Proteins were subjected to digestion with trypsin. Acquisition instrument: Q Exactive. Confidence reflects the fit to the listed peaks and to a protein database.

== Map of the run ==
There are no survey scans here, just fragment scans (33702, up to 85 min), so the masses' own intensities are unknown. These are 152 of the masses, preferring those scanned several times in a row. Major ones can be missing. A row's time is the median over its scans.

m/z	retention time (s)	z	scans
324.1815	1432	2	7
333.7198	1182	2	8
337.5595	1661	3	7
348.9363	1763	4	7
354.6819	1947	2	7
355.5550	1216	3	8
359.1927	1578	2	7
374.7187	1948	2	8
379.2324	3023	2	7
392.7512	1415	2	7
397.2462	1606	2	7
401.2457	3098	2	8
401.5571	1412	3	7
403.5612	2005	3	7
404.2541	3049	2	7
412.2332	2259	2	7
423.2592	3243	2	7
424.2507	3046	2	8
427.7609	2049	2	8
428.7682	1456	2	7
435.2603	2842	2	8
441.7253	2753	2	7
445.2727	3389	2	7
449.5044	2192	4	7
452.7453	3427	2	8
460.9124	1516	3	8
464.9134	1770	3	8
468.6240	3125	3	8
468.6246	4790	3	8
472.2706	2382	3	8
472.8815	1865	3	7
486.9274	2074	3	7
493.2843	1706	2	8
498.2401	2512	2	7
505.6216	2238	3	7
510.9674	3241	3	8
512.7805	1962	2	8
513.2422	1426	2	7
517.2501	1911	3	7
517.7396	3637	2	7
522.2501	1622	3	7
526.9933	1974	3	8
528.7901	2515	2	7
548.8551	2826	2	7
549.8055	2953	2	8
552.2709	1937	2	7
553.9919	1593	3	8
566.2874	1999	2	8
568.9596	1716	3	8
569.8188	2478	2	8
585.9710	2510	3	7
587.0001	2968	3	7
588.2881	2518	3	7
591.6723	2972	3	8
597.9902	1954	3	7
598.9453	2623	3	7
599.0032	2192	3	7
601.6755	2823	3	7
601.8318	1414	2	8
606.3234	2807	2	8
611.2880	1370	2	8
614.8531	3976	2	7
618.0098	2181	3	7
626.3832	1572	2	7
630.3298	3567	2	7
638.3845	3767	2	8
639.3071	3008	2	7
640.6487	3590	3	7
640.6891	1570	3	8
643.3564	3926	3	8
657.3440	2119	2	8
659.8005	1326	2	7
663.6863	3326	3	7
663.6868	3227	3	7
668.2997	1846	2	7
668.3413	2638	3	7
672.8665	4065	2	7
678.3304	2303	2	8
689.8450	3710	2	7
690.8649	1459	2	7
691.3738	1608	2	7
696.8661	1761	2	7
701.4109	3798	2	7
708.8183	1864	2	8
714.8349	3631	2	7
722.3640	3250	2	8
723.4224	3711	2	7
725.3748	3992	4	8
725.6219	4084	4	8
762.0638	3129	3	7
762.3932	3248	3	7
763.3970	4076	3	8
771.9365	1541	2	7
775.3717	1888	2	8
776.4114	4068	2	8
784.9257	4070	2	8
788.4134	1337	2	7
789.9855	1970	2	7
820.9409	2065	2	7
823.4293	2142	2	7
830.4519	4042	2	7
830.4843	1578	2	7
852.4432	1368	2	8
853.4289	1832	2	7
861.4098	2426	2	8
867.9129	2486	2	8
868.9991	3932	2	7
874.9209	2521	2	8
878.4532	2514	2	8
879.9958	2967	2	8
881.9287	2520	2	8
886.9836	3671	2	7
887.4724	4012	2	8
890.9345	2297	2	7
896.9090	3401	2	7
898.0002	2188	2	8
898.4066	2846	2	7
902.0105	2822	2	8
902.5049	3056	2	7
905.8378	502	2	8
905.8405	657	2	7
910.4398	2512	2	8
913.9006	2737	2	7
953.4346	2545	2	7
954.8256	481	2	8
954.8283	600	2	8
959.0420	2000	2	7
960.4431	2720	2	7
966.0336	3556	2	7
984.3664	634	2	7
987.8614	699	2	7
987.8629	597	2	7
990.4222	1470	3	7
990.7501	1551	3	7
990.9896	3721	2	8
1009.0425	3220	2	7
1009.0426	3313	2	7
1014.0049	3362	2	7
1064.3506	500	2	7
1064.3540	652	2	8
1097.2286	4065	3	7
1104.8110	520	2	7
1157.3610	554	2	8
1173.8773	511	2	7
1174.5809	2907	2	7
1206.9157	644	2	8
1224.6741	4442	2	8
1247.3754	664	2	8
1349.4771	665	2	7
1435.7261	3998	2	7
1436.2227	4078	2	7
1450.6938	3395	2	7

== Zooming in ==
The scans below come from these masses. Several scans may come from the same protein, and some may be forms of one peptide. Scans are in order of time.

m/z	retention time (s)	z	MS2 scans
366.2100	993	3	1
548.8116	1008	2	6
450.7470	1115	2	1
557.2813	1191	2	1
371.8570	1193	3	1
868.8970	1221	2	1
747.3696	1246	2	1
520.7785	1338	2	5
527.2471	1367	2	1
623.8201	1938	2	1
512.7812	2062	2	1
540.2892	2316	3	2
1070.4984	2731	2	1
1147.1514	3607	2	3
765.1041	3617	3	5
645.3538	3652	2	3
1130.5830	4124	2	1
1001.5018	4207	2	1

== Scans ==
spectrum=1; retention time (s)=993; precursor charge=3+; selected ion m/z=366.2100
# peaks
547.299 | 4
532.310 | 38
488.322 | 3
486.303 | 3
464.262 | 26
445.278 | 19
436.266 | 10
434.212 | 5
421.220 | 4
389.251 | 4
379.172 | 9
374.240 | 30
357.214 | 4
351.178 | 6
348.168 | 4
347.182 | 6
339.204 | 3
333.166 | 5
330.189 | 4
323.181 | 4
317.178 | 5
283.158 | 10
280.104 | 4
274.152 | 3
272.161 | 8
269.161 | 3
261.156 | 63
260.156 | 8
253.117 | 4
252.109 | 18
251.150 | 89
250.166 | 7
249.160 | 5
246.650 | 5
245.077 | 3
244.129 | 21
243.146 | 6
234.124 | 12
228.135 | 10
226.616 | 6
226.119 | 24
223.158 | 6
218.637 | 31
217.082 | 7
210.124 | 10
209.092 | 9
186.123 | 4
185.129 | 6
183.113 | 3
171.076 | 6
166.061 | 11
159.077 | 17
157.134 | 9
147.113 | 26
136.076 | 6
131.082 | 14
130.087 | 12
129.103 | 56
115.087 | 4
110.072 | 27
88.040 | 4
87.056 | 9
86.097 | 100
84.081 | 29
Matches:
1. LHNVTSALNK (99%)
Fragment annotation: 84.08 [immonium K-NH3] | 86.10 [immonium L/I] | 87.06 [immonium N] | 110.07 [immonium H] | 129.10 [y1-H2O] | 130.09 [y1-NH3] | 131.08 [y2²⁺] | 147.11 [y1] | 157.13 [internal AL-CO] | 159.08 [internal SA] | 185.13 [internal AL] | 223.16 [a2] | 228.14 [internal LN] | 243.15 [y2-H2O] | 244.13 [y2-NH3] | 251.15 [b2] | 252.11 [internal HN] | 261.16 [y2] | 272.16 [internal SAL] | 274.15 [b5-H2O²⁺] | 283.16 [b5²⁺] | 317.18 [y6²⁺] | 347.18 [b3-H2O] | 348.17 [b3-NH3] | 351.18 [internal HNV] | 357.21 [y3-NH3] | 374.24 [y3] | 436.27 [a4] | 445.28 [y4] | 464.26 [b4] | 532.31 [y5] | 547.30 [b5-H2O]

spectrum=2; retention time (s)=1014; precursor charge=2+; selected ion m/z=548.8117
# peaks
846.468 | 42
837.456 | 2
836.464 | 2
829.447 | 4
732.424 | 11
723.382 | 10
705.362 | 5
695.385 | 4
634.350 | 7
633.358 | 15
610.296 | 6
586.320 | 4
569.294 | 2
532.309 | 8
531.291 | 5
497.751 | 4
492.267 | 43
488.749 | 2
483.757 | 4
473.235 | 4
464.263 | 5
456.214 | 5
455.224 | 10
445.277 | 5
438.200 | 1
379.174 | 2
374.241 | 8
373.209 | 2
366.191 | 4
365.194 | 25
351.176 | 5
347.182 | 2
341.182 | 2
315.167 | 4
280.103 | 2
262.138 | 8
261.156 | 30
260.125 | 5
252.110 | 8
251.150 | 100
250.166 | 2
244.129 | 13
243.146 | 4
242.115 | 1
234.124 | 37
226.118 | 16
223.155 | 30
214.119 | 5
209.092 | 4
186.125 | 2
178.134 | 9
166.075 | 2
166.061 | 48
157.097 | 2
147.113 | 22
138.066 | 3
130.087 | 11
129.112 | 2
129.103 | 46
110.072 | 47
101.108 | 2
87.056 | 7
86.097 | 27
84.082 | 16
Same neutral mass as scan 1, at another charge and at about the same time. Shared peaks include scan 1's b2, b4, y1, y2, y3, y4 and y5.
Matches:
1. LHNVTSALNK (99%)
Fragment annotation: 84.08 [immonium K-NH3] | 86.10 [immonium L/I] | 87.06 [immonium N] | 101.11 [immonium K] | 110.07 [immonium H] | 129.10 [y1-H2O] | 130.09 [y1-NH3] | 147.11 [y1] | 186.13 [internal NV-CO] | 214.12 [internal NV] | 223.16 [a2] | 242.12 [internal TSA-H2O] | 243.15 [y2-H2O] | 244.13 [y2-NH3] | 251.15 [b2] | 252.11 [internal HN] | 260.13 [internal TSA] | 261.16 [y2] | 315.17 [internal NVT] | 347.18 [b3-H2O] | 351.18 [internal HNV] | 365.19 [b3] | 373.21 [internal TSAL] | 374.24 [y3] | 445.28 [y4] | 464.26 [b4] | 483.76 [y9-NH3²⁺] | 492.27 [y9²⁺] | 532.31 [y5] | 633.36 [y6] | 695.39 [a7] | 705.36 [b7-H2O] | 723.38 [b7] | 732.42 [y7] | 829.45 [y8-NH3] | 836.46 [b8] | 846.47 [y8]

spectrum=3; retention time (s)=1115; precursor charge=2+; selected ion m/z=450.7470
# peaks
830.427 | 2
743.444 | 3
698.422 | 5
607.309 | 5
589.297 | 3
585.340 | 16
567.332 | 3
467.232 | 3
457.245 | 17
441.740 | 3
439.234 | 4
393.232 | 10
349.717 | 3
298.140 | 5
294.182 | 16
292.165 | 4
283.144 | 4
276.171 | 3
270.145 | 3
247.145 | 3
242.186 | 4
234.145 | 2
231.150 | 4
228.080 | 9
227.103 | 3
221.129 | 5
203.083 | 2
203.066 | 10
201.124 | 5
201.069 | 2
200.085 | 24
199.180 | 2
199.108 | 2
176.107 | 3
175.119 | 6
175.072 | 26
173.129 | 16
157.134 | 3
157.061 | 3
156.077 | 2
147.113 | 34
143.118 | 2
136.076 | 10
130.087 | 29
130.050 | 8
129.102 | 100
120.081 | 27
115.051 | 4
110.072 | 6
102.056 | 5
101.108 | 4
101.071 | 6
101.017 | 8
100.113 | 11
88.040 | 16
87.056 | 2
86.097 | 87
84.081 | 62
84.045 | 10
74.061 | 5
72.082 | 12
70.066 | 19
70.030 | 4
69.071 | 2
Matches:
1. DSIKYFK (99%)
Fragment annotation: 84.08 [immonium K-NH3] | 86.10 [immonium L/I] | 88.04 [a1] | 101.11 [immonium K] | 120.08 [immonium F] | 129.10 [y1-H2O] | 130.09 [y1-NH3] | 136.08 [immonium Y] | 147.11 [y1] | 173.13 [internal SI-CO] | 175.07 [a2] | 201.12 [internal SI] | 203.07 [b2] | 242.19 [internal IK] | 276.17 [y2-H2O] | 292.17 [internal KY] | 294.18 [y2] | 298.14 [b3-H2O] | 349.72 [y5²⁺] | 393.23 [y6²⁺] | 439.23 [y3-H2O] | 441.74 [precursor-H2O²⁺] | 457.25 [y3] | 567.33 [y4-H2O] | 585.34 [y4] | 589.30 [b5-H2O] | 607.31 [b5] | 698.42 [y5]

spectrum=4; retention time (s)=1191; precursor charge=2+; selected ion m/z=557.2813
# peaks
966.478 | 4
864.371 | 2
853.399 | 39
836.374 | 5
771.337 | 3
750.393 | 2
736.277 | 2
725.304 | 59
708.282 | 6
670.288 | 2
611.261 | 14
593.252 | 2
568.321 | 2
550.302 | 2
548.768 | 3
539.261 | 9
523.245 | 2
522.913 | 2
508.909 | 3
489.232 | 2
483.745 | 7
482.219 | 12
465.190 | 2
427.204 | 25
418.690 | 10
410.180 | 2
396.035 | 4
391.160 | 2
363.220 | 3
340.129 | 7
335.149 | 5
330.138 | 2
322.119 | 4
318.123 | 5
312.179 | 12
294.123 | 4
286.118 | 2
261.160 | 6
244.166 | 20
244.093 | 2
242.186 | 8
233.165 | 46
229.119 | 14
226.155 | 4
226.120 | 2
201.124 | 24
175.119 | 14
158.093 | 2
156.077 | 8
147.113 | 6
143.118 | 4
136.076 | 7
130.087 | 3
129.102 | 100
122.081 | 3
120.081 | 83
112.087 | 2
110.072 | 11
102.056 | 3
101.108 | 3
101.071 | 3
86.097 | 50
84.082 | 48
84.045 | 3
Matches:
1. FLKNEFC(cam)R (99%)
Fragment annotation: 84.05 [immonium E-H2O] | 84.08 [immonium K-NH3] | 86.10 [immonium L/I] | 101.11 [immonium K] | 102.06 [immonium E] | 112.09 [immonium R-NH3] | 120.08 [immonium F] | 158.09 [y1-NH3] | 175.12 [y1] | 233.17 [a2] | 242.19 [internal LK] | 244.09 [internal NE] | 261.16 [b2] | 318.12 [y2-NH3] | 335.15 [y2] | 391.16 [internal NEF] | 418.69 [y6-NH3²⁺] | 427.20 [y6²⁺] | 465.19 [y3-NH3] | 482.22 [y3] | 483.75 [y7²⁺] | 548.77 [precursor-NH3²⁺] | 593.25 [y4-H2O] | 611.26 [y4] | 708.28 [y5-NH3] | 725.30 [y5] | 836.37 [y6-NH3] | 853.40 [y6] | 966.48 [y7]

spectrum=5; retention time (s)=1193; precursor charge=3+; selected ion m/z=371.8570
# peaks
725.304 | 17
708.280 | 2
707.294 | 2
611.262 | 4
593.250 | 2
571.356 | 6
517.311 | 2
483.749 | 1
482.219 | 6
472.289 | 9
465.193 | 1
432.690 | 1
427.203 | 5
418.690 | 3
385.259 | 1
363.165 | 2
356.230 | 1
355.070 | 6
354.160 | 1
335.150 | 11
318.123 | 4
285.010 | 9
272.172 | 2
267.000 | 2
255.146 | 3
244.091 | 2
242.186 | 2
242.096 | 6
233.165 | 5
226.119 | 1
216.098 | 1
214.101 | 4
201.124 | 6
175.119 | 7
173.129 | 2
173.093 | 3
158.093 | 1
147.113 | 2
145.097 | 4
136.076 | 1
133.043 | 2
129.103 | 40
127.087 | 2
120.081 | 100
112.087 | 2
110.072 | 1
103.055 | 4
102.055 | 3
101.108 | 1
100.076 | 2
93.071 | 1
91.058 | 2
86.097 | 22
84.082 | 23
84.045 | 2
The same neutral mass as scan 4, at another charge and at about the same time. The peaks in common include that scan's y1, y2, y3, y4, y5, y6²⁺ and y7²⁺.
Matches:
1. FLKNEFC(cam)R (99%)
Fragment annotation: 84.05 [immonium E-H2O] | 84.08 [immonium K-NH3] | 86.10 [immonium L/I] | 101.11 [immonium K] | 102.06 [immonium E] | 112.09 [immonium R-NH3] | 120.08 [immonium F] | 133.04 [immonium C(cam)] | 158.09 [y1-NH3] | 175.12 [y1] | 216.10 [internal NE-CO] | 233.17 [a2] | 242.19 [internal LK] | 244.09 [internal NE] | 318.12 [y2-NH3] | 335.15 [y2] | 356.23 [internal LKN] | 418.69 [y6-NH3²⁺] | 427.20 [y6²⁺] | 465.19 [y3-NH3] | 482.22 [y3] | 483.75 [y7²⁺] | 593.25 [y4-H2O] | 611.26 [y4] | 707.29 [y5-H2O] | 708.28 [y5-NH3] | 725.30 [y5]

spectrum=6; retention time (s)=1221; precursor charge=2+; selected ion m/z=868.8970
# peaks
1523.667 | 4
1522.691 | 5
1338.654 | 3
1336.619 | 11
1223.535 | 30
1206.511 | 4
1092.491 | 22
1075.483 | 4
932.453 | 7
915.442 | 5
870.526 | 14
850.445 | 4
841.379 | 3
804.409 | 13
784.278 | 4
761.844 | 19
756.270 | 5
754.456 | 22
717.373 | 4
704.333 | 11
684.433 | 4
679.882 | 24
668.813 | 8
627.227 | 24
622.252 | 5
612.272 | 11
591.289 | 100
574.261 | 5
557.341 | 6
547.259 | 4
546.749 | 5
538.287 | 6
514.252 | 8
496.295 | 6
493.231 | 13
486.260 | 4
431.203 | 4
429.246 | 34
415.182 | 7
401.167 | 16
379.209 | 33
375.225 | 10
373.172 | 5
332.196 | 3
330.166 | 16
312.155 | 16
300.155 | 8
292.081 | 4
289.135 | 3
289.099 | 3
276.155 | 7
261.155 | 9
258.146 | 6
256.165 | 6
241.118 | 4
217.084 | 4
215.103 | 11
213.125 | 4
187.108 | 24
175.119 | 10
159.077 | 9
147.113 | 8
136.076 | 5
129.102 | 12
Matches:
1. DVDAIMC(cam)QSC(cam)KPANK (99%)
Fragment annotation: 129.10 [y1-H2O] | 147.11 [y1] | 187.11 [a2] | 215.10 [b2] | 261.16 [y2] | 300.16 [internal DAI] | 332.20 [y3] | 373.17 [a4] | 401.17 [b4] | 429.25 [y4] | 486.26 [a5] | 514.25 [b5] | 546.75 [y9²⁺] | 557.34 [y5] | 612.27 [y10²⁺] | 668.81 [y11²⁺] | 704.33 [y12²⁺] | 717.37 [y6] | 761.84 [y13²⁺] | 804.41 [y7] | 915.44 [y8-NH3] | 1092.49 [y9] | 1206.51 [y10-NH3] | 1223.54 [y10] | 1336.62 [y11] | 1522.69 [y13]

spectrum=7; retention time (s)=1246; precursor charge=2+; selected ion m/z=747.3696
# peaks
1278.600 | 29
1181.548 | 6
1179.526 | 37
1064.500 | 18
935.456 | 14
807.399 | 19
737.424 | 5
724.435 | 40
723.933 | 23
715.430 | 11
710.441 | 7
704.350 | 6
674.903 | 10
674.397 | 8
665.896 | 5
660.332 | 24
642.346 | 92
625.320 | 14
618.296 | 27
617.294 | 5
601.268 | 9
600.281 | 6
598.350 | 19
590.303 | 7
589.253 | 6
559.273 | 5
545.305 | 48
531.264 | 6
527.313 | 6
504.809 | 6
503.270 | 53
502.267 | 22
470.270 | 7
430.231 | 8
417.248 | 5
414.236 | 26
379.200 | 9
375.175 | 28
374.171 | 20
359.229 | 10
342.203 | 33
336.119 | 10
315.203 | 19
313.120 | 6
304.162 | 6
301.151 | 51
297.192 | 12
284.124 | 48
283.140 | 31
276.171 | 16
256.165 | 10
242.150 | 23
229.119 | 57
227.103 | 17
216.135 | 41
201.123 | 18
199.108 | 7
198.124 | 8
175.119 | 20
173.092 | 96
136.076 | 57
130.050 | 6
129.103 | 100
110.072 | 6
Matches:
1. SKVDEQFDQLER (99%)
Fragment annotation: 175.12 [y1] | 198.12 [b2-H2O] | 199.11 [b2-NH3] | 216.14 [b2] | 297.19 [b3-H2O] | 304.16 [y2] | 315.20 [b3] | 417.25 [y3] | 430.23 [b4] | 545.31 [y4] | 559.27 [b5] | 660.33 [y5] | 807.40 [y6] | 935.46 [y7] | 1064.50 [y8] | 1179.53 [y9] | 1278.60 [y10]

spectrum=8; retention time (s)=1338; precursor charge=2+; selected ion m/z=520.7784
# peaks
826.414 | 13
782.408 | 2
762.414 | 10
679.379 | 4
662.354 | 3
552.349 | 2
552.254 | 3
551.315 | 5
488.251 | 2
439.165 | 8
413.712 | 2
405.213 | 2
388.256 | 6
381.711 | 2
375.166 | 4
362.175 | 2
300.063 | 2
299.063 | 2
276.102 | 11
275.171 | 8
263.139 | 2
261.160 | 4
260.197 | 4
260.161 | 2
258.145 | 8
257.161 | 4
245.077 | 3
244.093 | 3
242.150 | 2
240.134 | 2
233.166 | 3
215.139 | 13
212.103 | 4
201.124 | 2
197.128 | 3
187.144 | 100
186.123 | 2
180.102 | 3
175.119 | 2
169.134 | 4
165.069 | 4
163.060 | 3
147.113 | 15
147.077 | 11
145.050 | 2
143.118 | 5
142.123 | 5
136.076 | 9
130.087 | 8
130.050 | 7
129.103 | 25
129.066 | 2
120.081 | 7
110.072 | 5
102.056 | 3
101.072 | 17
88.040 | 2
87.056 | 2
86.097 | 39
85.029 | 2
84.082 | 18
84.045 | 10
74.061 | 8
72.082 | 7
Matches:
1. TIM(ox)QYLQK (99%)
Fragment annotation: 74.06 [a1] | 84.05 [immonium Q-NH3] | 84.08 [immonium K-NH3] | 86.10 [immonium L/I] | 101.07 [immonium Q] | 129.10 [y1-H2O] | 130.09 [y1-NH3] | 136.08 [immonium Y] | 147.11 [y1] | 187.14 [a2] | 197.13 [b2-H2O] | 215.14 [b2] | 242.15 [internal LQ] | 257.16 [y2-H2O] | 258.15 [y2-NH3] | 275.17 [y2] | 276.10 [internal M(ox)Q] | 362.18 [b3] | 381.71 [y6-CH4SO²⁺] | 388.26 [y3] | 405.21 [internal QYL] | 413.71 [y6²⁺] | 439.17 [internal M(ox)QY] | 551.32 [y4] | 662.35 [y5-NH3] | 679.38 [y5] | 762.41 [y6-CH4SO] | 826.41 [y6]

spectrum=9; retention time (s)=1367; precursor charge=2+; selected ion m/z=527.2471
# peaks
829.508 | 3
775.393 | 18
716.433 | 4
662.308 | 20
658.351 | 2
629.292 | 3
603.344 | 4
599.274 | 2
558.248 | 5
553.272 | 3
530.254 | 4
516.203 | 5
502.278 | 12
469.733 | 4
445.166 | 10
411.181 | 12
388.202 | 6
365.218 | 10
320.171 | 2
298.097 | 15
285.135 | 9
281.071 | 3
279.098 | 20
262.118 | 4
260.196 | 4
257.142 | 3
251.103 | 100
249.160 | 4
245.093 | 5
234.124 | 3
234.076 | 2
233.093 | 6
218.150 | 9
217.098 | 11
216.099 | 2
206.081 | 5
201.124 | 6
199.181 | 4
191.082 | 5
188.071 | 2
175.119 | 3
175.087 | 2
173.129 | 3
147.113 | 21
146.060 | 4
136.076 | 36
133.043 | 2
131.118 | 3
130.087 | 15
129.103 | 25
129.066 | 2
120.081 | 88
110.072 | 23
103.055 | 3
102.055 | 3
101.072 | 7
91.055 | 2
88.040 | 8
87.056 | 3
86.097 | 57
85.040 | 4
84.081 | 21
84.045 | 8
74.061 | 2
Matches:
1. DYLC(cam)HFAK (99%)
Fragment annotation: 84.08 [immonium K-NH3] | 86.10 [immonium L/I] | 88.04 [a1] | 110.07 [immonium H] | 120.08 [immonium F] | 129.10 [y1-H2O] | 130.09 [y1-NH3] | 133.04 [immonium C(cam)] | 136.08 [immonium Y] | 147.11 [y1] | 201.12 [y2-NH3] | 218.15 [y2] | 251.10 [a2] | 257.14 [internal HF-CO] | 279.10 [b2] | 285.14 [internal HF] | 298.10 [internal C(cam)H] | 365.22 [y3] | 388.20 [y6²⁺] | 411.18 [internal LC(cam)H] | 445.17 [internal C(cam)HF] | 469.73 [y7²⁺] | 502.28 [y4] | 516.20 [internal C(cam)HFA] | 558.25 [internal LC(cam)HF] | 662.31 [y5] | 775.39 [y6]

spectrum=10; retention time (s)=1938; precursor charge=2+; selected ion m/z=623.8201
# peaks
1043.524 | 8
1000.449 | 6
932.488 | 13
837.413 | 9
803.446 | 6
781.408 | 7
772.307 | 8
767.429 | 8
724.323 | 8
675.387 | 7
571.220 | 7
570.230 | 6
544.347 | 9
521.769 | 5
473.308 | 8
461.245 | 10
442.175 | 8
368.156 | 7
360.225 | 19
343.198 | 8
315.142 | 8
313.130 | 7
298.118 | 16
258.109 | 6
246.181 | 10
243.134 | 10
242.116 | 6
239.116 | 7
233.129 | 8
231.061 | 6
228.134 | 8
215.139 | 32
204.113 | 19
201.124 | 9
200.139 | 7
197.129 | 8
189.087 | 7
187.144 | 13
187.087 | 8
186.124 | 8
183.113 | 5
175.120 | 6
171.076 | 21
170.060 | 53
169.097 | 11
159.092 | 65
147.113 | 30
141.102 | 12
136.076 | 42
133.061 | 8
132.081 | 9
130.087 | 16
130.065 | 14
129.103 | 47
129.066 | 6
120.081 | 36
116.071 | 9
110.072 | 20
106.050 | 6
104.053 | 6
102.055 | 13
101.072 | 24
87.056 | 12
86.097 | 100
Matches:
1. WQEQMAINVK (99%)
Fragment annotation: 86.10 [immonium L/I] | 87.06 [immonium N] | 101.07 [immonium Q] | 102.06 [immonium E] | 104.05 [immonium M] | 129.10 [y1-H2O] | 130.09 [y1-NH3] | 147.11 [y1] | 159.09 [immonium W] | 246.18 [y2] | 298.12 [b2-NH3] | 315.14 [b2] | 343.20 [y3-NH3] | 360.23 [y3] | 473.31 [y4] | 521.77 [y9-H2O²⁺] | 544.35 [y5] | 675.39 [y6] | 803.45 [y7] | 932.49 [y8] | 1043.52 [y9-NH3]

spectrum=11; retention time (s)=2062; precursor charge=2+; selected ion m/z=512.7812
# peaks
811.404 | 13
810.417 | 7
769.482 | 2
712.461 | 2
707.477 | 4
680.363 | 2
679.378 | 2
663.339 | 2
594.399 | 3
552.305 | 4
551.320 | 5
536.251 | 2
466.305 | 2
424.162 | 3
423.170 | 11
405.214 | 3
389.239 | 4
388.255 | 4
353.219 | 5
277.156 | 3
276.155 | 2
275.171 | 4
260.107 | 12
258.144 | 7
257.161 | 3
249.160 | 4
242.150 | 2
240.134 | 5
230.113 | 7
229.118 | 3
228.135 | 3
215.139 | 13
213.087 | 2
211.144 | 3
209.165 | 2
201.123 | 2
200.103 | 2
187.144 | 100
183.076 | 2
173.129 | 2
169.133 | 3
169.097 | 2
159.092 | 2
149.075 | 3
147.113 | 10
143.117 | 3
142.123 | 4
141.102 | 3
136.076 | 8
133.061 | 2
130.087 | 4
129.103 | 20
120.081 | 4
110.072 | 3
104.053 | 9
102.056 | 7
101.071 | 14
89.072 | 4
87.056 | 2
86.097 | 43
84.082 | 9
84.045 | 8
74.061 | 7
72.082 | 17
Relative to scan 8, the neutral mass is about 15.99 Da lighter. Recurring here: scan 8's b2, y1, y2, y3, y4 and y5. Shifted by that mass: scan 8's y6 to 810.42.
Matches:
1. TIMQYLQK (99%)
Fragment annotation: 74.06 [a1] | 84.05 [immonium Q-NH3] | 84.08 [immonium K-NH3] | 86.10 [immonium L/I] | 101.07 [immonium Q] | 104.05 [immonium M] | 129.10 [y1-H2O] | 130.09 [y1-NH3] | 136.08 [immonium Y] | 147.11 [y1] | 187.14 [a2] | 215.14 [b2] | 242.15 [internal LQ] | 249.16 [internal YL-CO] | 257.16 [y2-H2O] | 258.14 [y2-NH3] | 260.11 [internal MQ] | 275.17 [y2] | 277.16 [internal YL] | 388.26 [y3] | 405.21 [internal QYL] | 423.17 [internal MQY] | 536.25 [internal IMQY] | 551.32 [y4] | 679.38 [y5] | 810.42 [y6]

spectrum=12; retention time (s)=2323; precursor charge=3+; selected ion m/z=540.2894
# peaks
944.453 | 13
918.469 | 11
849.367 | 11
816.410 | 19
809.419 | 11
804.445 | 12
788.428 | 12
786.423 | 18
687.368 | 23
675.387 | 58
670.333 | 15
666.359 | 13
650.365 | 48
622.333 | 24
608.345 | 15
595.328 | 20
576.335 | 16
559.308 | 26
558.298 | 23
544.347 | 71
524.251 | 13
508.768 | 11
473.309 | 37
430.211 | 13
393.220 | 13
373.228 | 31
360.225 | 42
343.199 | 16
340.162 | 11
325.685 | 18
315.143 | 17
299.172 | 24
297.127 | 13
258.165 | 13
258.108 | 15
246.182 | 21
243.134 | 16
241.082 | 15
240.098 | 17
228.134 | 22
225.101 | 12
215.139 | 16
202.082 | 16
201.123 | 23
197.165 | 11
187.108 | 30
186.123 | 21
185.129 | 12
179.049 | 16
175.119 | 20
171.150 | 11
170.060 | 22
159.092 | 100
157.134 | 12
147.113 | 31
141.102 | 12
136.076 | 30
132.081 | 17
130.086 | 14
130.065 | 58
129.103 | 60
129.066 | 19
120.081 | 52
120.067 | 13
Relative to scan 10, this peptide measures about 372.22 Da heavier. The peaks in common include that scan's y1, y2, y3, y4, y5 and y6. Shifted by that mass: that scan's b2 to 687.37 (b5 here).
Matches:
1. KMLWQEQMAINVK (99%)
Fragment annotation: 129.10 [y1-H2O] | 130.09 [y1-NH3] | 147.11 [y1] | 159.09 [immonium W] | 246.18 [y2] | 299.17 [internal AIN] | 343.20 [y3-NH3] | 360.23 [y3] | 373.23 [b3] | 430.21 [internal MAIN] | 473.31 [y4] | 544.35 [y5] | 559.31 [b4] | 675.39 [y6] | 687.37 [b5] | 786.42 [y7-NH3] | 816.41 [b6]

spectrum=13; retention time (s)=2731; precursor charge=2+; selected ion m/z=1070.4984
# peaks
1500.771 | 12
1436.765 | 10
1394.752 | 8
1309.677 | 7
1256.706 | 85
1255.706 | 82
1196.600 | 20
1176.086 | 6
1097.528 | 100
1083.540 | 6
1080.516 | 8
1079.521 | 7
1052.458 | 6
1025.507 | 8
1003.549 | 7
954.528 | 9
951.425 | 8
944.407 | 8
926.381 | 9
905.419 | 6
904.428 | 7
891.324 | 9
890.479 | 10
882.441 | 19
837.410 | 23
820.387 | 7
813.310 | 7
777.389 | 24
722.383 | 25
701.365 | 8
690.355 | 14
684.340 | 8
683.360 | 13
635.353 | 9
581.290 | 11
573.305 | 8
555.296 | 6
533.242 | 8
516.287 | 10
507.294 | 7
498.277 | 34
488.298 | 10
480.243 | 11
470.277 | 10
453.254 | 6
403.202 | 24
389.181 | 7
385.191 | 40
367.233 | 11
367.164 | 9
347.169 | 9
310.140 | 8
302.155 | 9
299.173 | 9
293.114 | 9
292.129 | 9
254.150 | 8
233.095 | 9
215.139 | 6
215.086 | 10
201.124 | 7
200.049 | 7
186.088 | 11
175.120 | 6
Matches:
1. SEGGEDQQLVPYN(deam)SGAFNVK (90%)
Fragment annotation: 507.29 [y4] | 635.35 [y6] | 722.38 [y7] | 813.31 [b8-H2O] | 820.39 [y8-NH3] | 837.41 [y8] | 926.38 [b9-H2O] | 944.41 [b9] | 1079.52 [y10-H2O] | 1080.52 [y10-NH3] | 1097.53 [y10] | 1196.60 [y11] | 1309.68 [y12]

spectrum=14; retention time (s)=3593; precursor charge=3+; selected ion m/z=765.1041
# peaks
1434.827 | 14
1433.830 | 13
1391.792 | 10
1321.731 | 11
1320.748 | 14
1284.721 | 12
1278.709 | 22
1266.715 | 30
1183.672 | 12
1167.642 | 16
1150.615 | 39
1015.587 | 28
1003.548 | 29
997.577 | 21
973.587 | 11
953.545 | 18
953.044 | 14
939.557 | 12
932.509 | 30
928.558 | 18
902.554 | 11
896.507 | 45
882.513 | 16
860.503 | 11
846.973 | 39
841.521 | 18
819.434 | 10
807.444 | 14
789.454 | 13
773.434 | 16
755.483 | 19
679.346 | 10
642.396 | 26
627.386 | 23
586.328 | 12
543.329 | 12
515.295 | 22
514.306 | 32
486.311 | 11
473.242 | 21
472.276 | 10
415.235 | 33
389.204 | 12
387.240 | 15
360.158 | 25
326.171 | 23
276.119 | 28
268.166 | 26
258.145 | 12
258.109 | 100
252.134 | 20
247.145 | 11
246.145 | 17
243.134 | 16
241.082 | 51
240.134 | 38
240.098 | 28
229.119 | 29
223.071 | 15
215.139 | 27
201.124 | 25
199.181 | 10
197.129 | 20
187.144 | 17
Matches:
1. ITEKPYSLAFKPGIFVIIEQ (99%)
Fragment annotation: 187.14 [a2] | 197.13 [b2-H2O] | 215.14 [b2] | 258.11 [y2-H2O] | 268.17 [internal PGI] | 276.12 [y2] | 326.17 [b3-H2O] | 389.20 [y3] | 415.24 [internal PGIF] | 472.28 [b4] | 514.31 [internal PGIFV] | 627.39 [internal PGIFVI] | 679.35 [internal PYSLAF] | 773.43 [b14²⁺] | 819.43 [b7] | 846.97 [b15²⁺] | 896.51 [b16²⁺] | 932.51 [b8] | 953.04 [b17²⁺] | 953.55 [b17²⁺ isotope] | 997.58 [y9-H2O] | 1003.55 [b9] | 1015.59 [y9] | 1150.62 [b10] | 1278.71 [b11]

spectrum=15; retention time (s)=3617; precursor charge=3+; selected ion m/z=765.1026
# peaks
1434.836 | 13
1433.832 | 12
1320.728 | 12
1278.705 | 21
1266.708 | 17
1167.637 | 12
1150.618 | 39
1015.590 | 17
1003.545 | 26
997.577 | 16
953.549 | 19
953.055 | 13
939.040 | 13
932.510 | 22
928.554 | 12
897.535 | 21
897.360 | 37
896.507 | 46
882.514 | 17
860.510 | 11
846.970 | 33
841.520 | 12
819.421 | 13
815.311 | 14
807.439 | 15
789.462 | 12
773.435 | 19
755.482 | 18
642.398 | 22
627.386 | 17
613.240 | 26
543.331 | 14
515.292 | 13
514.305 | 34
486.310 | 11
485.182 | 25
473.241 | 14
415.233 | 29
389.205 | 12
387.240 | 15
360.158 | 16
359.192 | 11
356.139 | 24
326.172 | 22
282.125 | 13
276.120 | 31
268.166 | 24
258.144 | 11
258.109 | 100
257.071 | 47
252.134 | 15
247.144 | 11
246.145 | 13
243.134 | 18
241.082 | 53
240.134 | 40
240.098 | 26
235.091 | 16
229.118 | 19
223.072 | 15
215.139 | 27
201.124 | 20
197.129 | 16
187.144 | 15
The same precursor as scan 14 and at about the same time. Recurring here: that scan's b11, b14²⁺, b15²⁺, b16²⁺, b17²⁺, y2, y3 and y9.
Matches:
1. ITEKPYSLAFKPGIFVIIEQ (99%)
Fragment annotation: 187.14 [a2] | 197.13 [b2-H2O] | 215.14 [b2] | 258.11 [y2-H2O] | 268.17 [internal PGI] | 276.12 [y2] | 326.17 [b3-H2O] | 359.19 [internal TEK] | 389.21 [y3] | 415.23 [internal PGIF] | 514.31 [internal PGIFV] | 627.39 [internal PGIFVI] | 773.44 [b14²⁺] | 819.42 [b7] | 846.97 [b15²⁺] | 896.51 [b16²⁺] | 932.51 [b8] | 953.06 [b17²⁺] | 953.55 [b17²⁺ isotope] | 997.58 [y9-H2O] | 1003.55 [b9] | 1015.59 [y9] | 1150.62 [b10] | 1278.71 [b11]

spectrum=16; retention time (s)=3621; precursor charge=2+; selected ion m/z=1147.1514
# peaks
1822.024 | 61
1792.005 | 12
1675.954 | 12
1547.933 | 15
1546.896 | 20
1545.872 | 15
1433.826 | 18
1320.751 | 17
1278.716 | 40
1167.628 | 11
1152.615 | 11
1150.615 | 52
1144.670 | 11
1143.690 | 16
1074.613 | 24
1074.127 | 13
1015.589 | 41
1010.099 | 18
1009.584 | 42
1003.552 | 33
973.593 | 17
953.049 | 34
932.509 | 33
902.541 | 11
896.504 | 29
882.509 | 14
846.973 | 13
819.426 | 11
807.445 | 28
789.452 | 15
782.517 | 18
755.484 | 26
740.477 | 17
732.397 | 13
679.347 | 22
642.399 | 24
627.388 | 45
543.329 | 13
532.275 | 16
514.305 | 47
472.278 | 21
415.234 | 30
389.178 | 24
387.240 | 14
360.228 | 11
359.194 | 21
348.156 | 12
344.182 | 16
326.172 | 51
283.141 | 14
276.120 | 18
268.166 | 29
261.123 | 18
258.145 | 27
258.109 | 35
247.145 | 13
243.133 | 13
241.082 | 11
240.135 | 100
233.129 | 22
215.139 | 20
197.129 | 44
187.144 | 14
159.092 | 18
Same neutral mass as scan 14, in a different charge state and at about the same time. Shared peaks include that scan's b9, b10, b11, b15²⁺, b16²⁺, b17²⁺, y2 and y9.
Matches:
1. ITEKPYSLAFKPGIFVIIEQ (99%)
Fragment annotation: 187.14 [a2] | 197.13 [b2-H2O] | 215.14 [b2] | 233.13 [internal PY-CO] | 240.14 [internal EK-H2O] | 243.13 [internal IE] | 247.15 [internal FV] | 258.11 [y2-H2O] | 258.15 [internal EK] | 261.12 [internal PY] | 268.17 [internal PGI] | 276.12 [y2] | 326.17 [b3-H2O] | 344.18 [b3] | 348.16 [internal PYS] | 359.19 [internal TEK] | 360.23 [internal IFV] | 415.23 [internal PGIF] | 472.28 [b4] | 514.31 [internal PGIFV] | 532.28 [internal PYSLA] | 627.39 [internal PGIFVI] | 679.35 [internal PYSLAF] | 732.40 [b6] | 819.43 [b7] | 846.97 [b15²⁺] | 896.50 [b16²⁺] | 932.51 [b8] | 953.05 [b17²⁺] | 1003.55 [b9] | 1009.58 [b18²⁺] | 1015.59 [y9] | 1143.69 [y10] | 1150.62 [b10] | 1278.72 [b11] | 1545.87 [b14] | 1792.01 [b16] | 1822.02 [y16]

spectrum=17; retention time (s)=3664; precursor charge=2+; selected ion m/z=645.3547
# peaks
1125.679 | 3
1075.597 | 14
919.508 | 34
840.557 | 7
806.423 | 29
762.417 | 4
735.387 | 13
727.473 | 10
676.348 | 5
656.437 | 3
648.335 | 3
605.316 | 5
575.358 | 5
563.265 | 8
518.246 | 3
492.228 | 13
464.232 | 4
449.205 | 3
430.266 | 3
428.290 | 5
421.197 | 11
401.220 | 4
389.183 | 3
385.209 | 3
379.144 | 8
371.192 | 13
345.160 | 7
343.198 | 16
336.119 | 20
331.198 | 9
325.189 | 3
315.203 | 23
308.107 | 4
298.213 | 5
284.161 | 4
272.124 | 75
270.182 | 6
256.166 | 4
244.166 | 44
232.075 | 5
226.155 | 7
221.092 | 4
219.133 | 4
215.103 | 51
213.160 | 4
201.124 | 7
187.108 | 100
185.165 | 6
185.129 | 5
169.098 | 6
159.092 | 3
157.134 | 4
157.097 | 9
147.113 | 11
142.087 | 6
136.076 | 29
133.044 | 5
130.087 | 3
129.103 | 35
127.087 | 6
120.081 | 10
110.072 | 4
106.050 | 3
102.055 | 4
Matches:
1. DVGVLAC(cam)FLAPK (99%)
Fragment annotation: 120.08 [immonium F] | 129.10 [y1-H2O] | 130.09 [y1-NH3] | 133.04 [immonium C(cam)] | 147.11 [y1] | 157.10 [internal VG] | 157.13 [internal LA-CO] | 169.10 [internal AP] | 185.13 [internal LA] | 185.17 [internal VL-CO] | 187.11 [a2] | 213.16 [internal VL] | 215.10 [b2] | 226.16 [y2-H2O] | 232.08 [internal AC(cam)] | 244.17 [y2] | 256.17 [internal VGV] | 270.18 [internal GVL] | 272.12 [b3] | 308.11 [internal C(cam)F] | 315.20 [y3] | 343.20 [a4] | 345.16 [internal LAC(cam)] | 371.19 [b4] | 379.14 [internal AC(cam)F] | 428.29 [y4] | 492.23 [internal LAC(cam)F] | 575.36 [y5] | 735.39 [y6] | 806.42 [y7] | 919.51 [y8] | 1075.60 [y10]

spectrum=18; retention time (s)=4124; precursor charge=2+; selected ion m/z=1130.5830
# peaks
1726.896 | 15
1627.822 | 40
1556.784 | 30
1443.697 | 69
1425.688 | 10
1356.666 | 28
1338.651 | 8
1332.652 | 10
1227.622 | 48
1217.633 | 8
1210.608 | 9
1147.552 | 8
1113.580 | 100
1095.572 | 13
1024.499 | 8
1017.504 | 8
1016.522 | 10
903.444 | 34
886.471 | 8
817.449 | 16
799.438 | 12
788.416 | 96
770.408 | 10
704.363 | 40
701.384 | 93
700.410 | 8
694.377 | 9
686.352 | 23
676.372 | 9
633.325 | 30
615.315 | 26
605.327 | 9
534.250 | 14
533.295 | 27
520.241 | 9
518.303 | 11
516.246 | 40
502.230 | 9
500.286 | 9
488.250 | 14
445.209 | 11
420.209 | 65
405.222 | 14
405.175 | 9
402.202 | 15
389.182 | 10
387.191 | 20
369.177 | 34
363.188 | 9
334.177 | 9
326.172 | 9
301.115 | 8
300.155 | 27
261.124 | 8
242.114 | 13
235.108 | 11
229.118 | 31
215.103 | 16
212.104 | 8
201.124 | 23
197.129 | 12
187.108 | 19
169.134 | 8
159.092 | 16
Matches:
1. DLASFVALSENPLDSPAIGSEK (90%)
Fragment annotation: 201.12 [a2] | 212.10 [internal NP] | 229.12 [b2] | 235.11 [internal SF] | 300.16 [b3] | 326.17 [internal PLD] | 334.18 [internal SFV] | 363.19 [y3] | 369.18 [b4-H2O] | 387.19 [b4] | 402.20 [y4-H2O] | 420.21 [y4] | 516.25 [b5-H2O] | 533.30 [y5] | 605.33 [a6] | 615.32 [b6-H2O] | 633.33 [b6] | 676.37 [a7] | 686.35 [b7-H2O] | 701.38 [y7] | 704.36 [b7] | 770.41 [y8-H2O] | 788.42 [y8] | 799.44 [b8-H2O] | 817.45 [b8] | 886.47 [b9-H2O] | 903.44 [y9] | 1016.52 [y10] | 1095.57 [y11-H2O] | 1113.58 [y11] | 1210.61 [y12-NH3] | 1227.62 [y12] | 1338.65 [y13-H2O] | 1356.67 [y13] | 1425.69 [y14-H2O] | 1443.70 [y14] | 1556.78 [y15] | 1627.82 [y16] | 1726.90 [y17]

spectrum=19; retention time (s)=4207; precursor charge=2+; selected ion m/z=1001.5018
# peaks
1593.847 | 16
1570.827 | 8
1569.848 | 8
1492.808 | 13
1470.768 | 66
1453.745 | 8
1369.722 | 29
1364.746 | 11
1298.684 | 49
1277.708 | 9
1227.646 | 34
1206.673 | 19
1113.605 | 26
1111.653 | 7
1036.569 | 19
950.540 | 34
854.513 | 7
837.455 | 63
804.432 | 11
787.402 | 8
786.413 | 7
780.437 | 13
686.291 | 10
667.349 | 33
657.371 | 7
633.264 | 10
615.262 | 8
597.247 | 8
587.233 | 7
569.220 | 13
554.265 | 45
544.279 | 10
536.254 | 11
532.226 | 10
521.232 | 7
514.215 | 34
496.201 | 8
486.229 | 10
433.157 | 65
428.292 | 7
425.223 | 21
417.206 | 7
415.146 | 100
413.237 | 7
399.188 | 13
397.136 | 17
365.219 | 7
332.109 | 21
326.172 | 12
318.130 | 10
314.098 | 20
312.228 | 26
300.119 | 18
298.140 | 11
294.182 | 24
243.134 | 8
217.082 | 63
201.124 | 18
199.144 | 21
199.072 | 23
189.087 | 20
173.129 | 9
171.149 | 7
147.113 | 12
Matches:
1. DTDTVTAANYLGLIEMFK (99%)
Fragment annotation: 147.11 [y1] | 173.13 [internal TV-CO] | 189.09 [a2] | 199.07 [b2-H2O] | 201.12 [internal TV] | 217.08 [b2] | 243.13 [internal IE] | 294.18 [y2] | 300.12 [internal TDT-H2O] | 314.10 [b3-H2O] | 318.13 [internal TDT] | 332.11 [b3] | 413.24 [internal GLIE] | 415.15 [b4-H2O] | 425.22 [y3] | 433.16 [b4] | 514.22 [b5-H2O] | 532.23 [b5] | 536.25 [y4-H2O] | 554.27 [y4] | 615.26 [b6-H2O] | 667.35 [y5] | 780.44 [y6] | 837.46 [y7] | 950.54 [y8] | 1113.61 [y9] | 1227.65 [y10] | 1298.68 [y11] | 1369.72 [y12] | 1453.75 [y13-NH3] | 1470.77 [y13] | 1569.85 [y14]

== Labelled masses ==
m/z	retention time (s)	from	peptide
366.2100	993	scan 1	LHNVTSALNK
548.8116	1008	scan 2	LHNVTSALNK
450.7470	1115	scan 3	DSIKYFK
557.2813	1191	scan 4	FLKNEFC(cam)R
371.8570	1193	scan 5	FLKNEFC(cam)R
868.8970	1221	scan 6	DVDAIMC(cam)QSC(cam)KPANK
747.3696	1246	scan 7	SKVDEQFDQLER
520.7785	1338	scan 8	TIM(ox)QYLQK
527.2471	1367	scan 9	DYLC(cam)HFAK
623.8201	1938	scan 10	WQEQMAINVK
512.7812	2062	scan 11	TIMQYLQK
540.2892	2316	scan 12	KMLWQEQMAINVK
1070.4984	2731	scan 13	SEGGEDQQLVPYN(deam)SGAFNVK
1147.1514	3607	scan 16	ITEKPYSLAFKPGIFVIIEQ
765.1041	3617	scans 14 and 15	ITEKPYSLAFKPGIFVIIEQ
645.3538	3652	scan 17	DVGVLAC(cam)FLAPK
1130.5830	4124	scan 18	DLASFVALSENPLDSPAIGSEK
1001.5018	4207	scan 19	DTDTVTAANYLGLIEMFK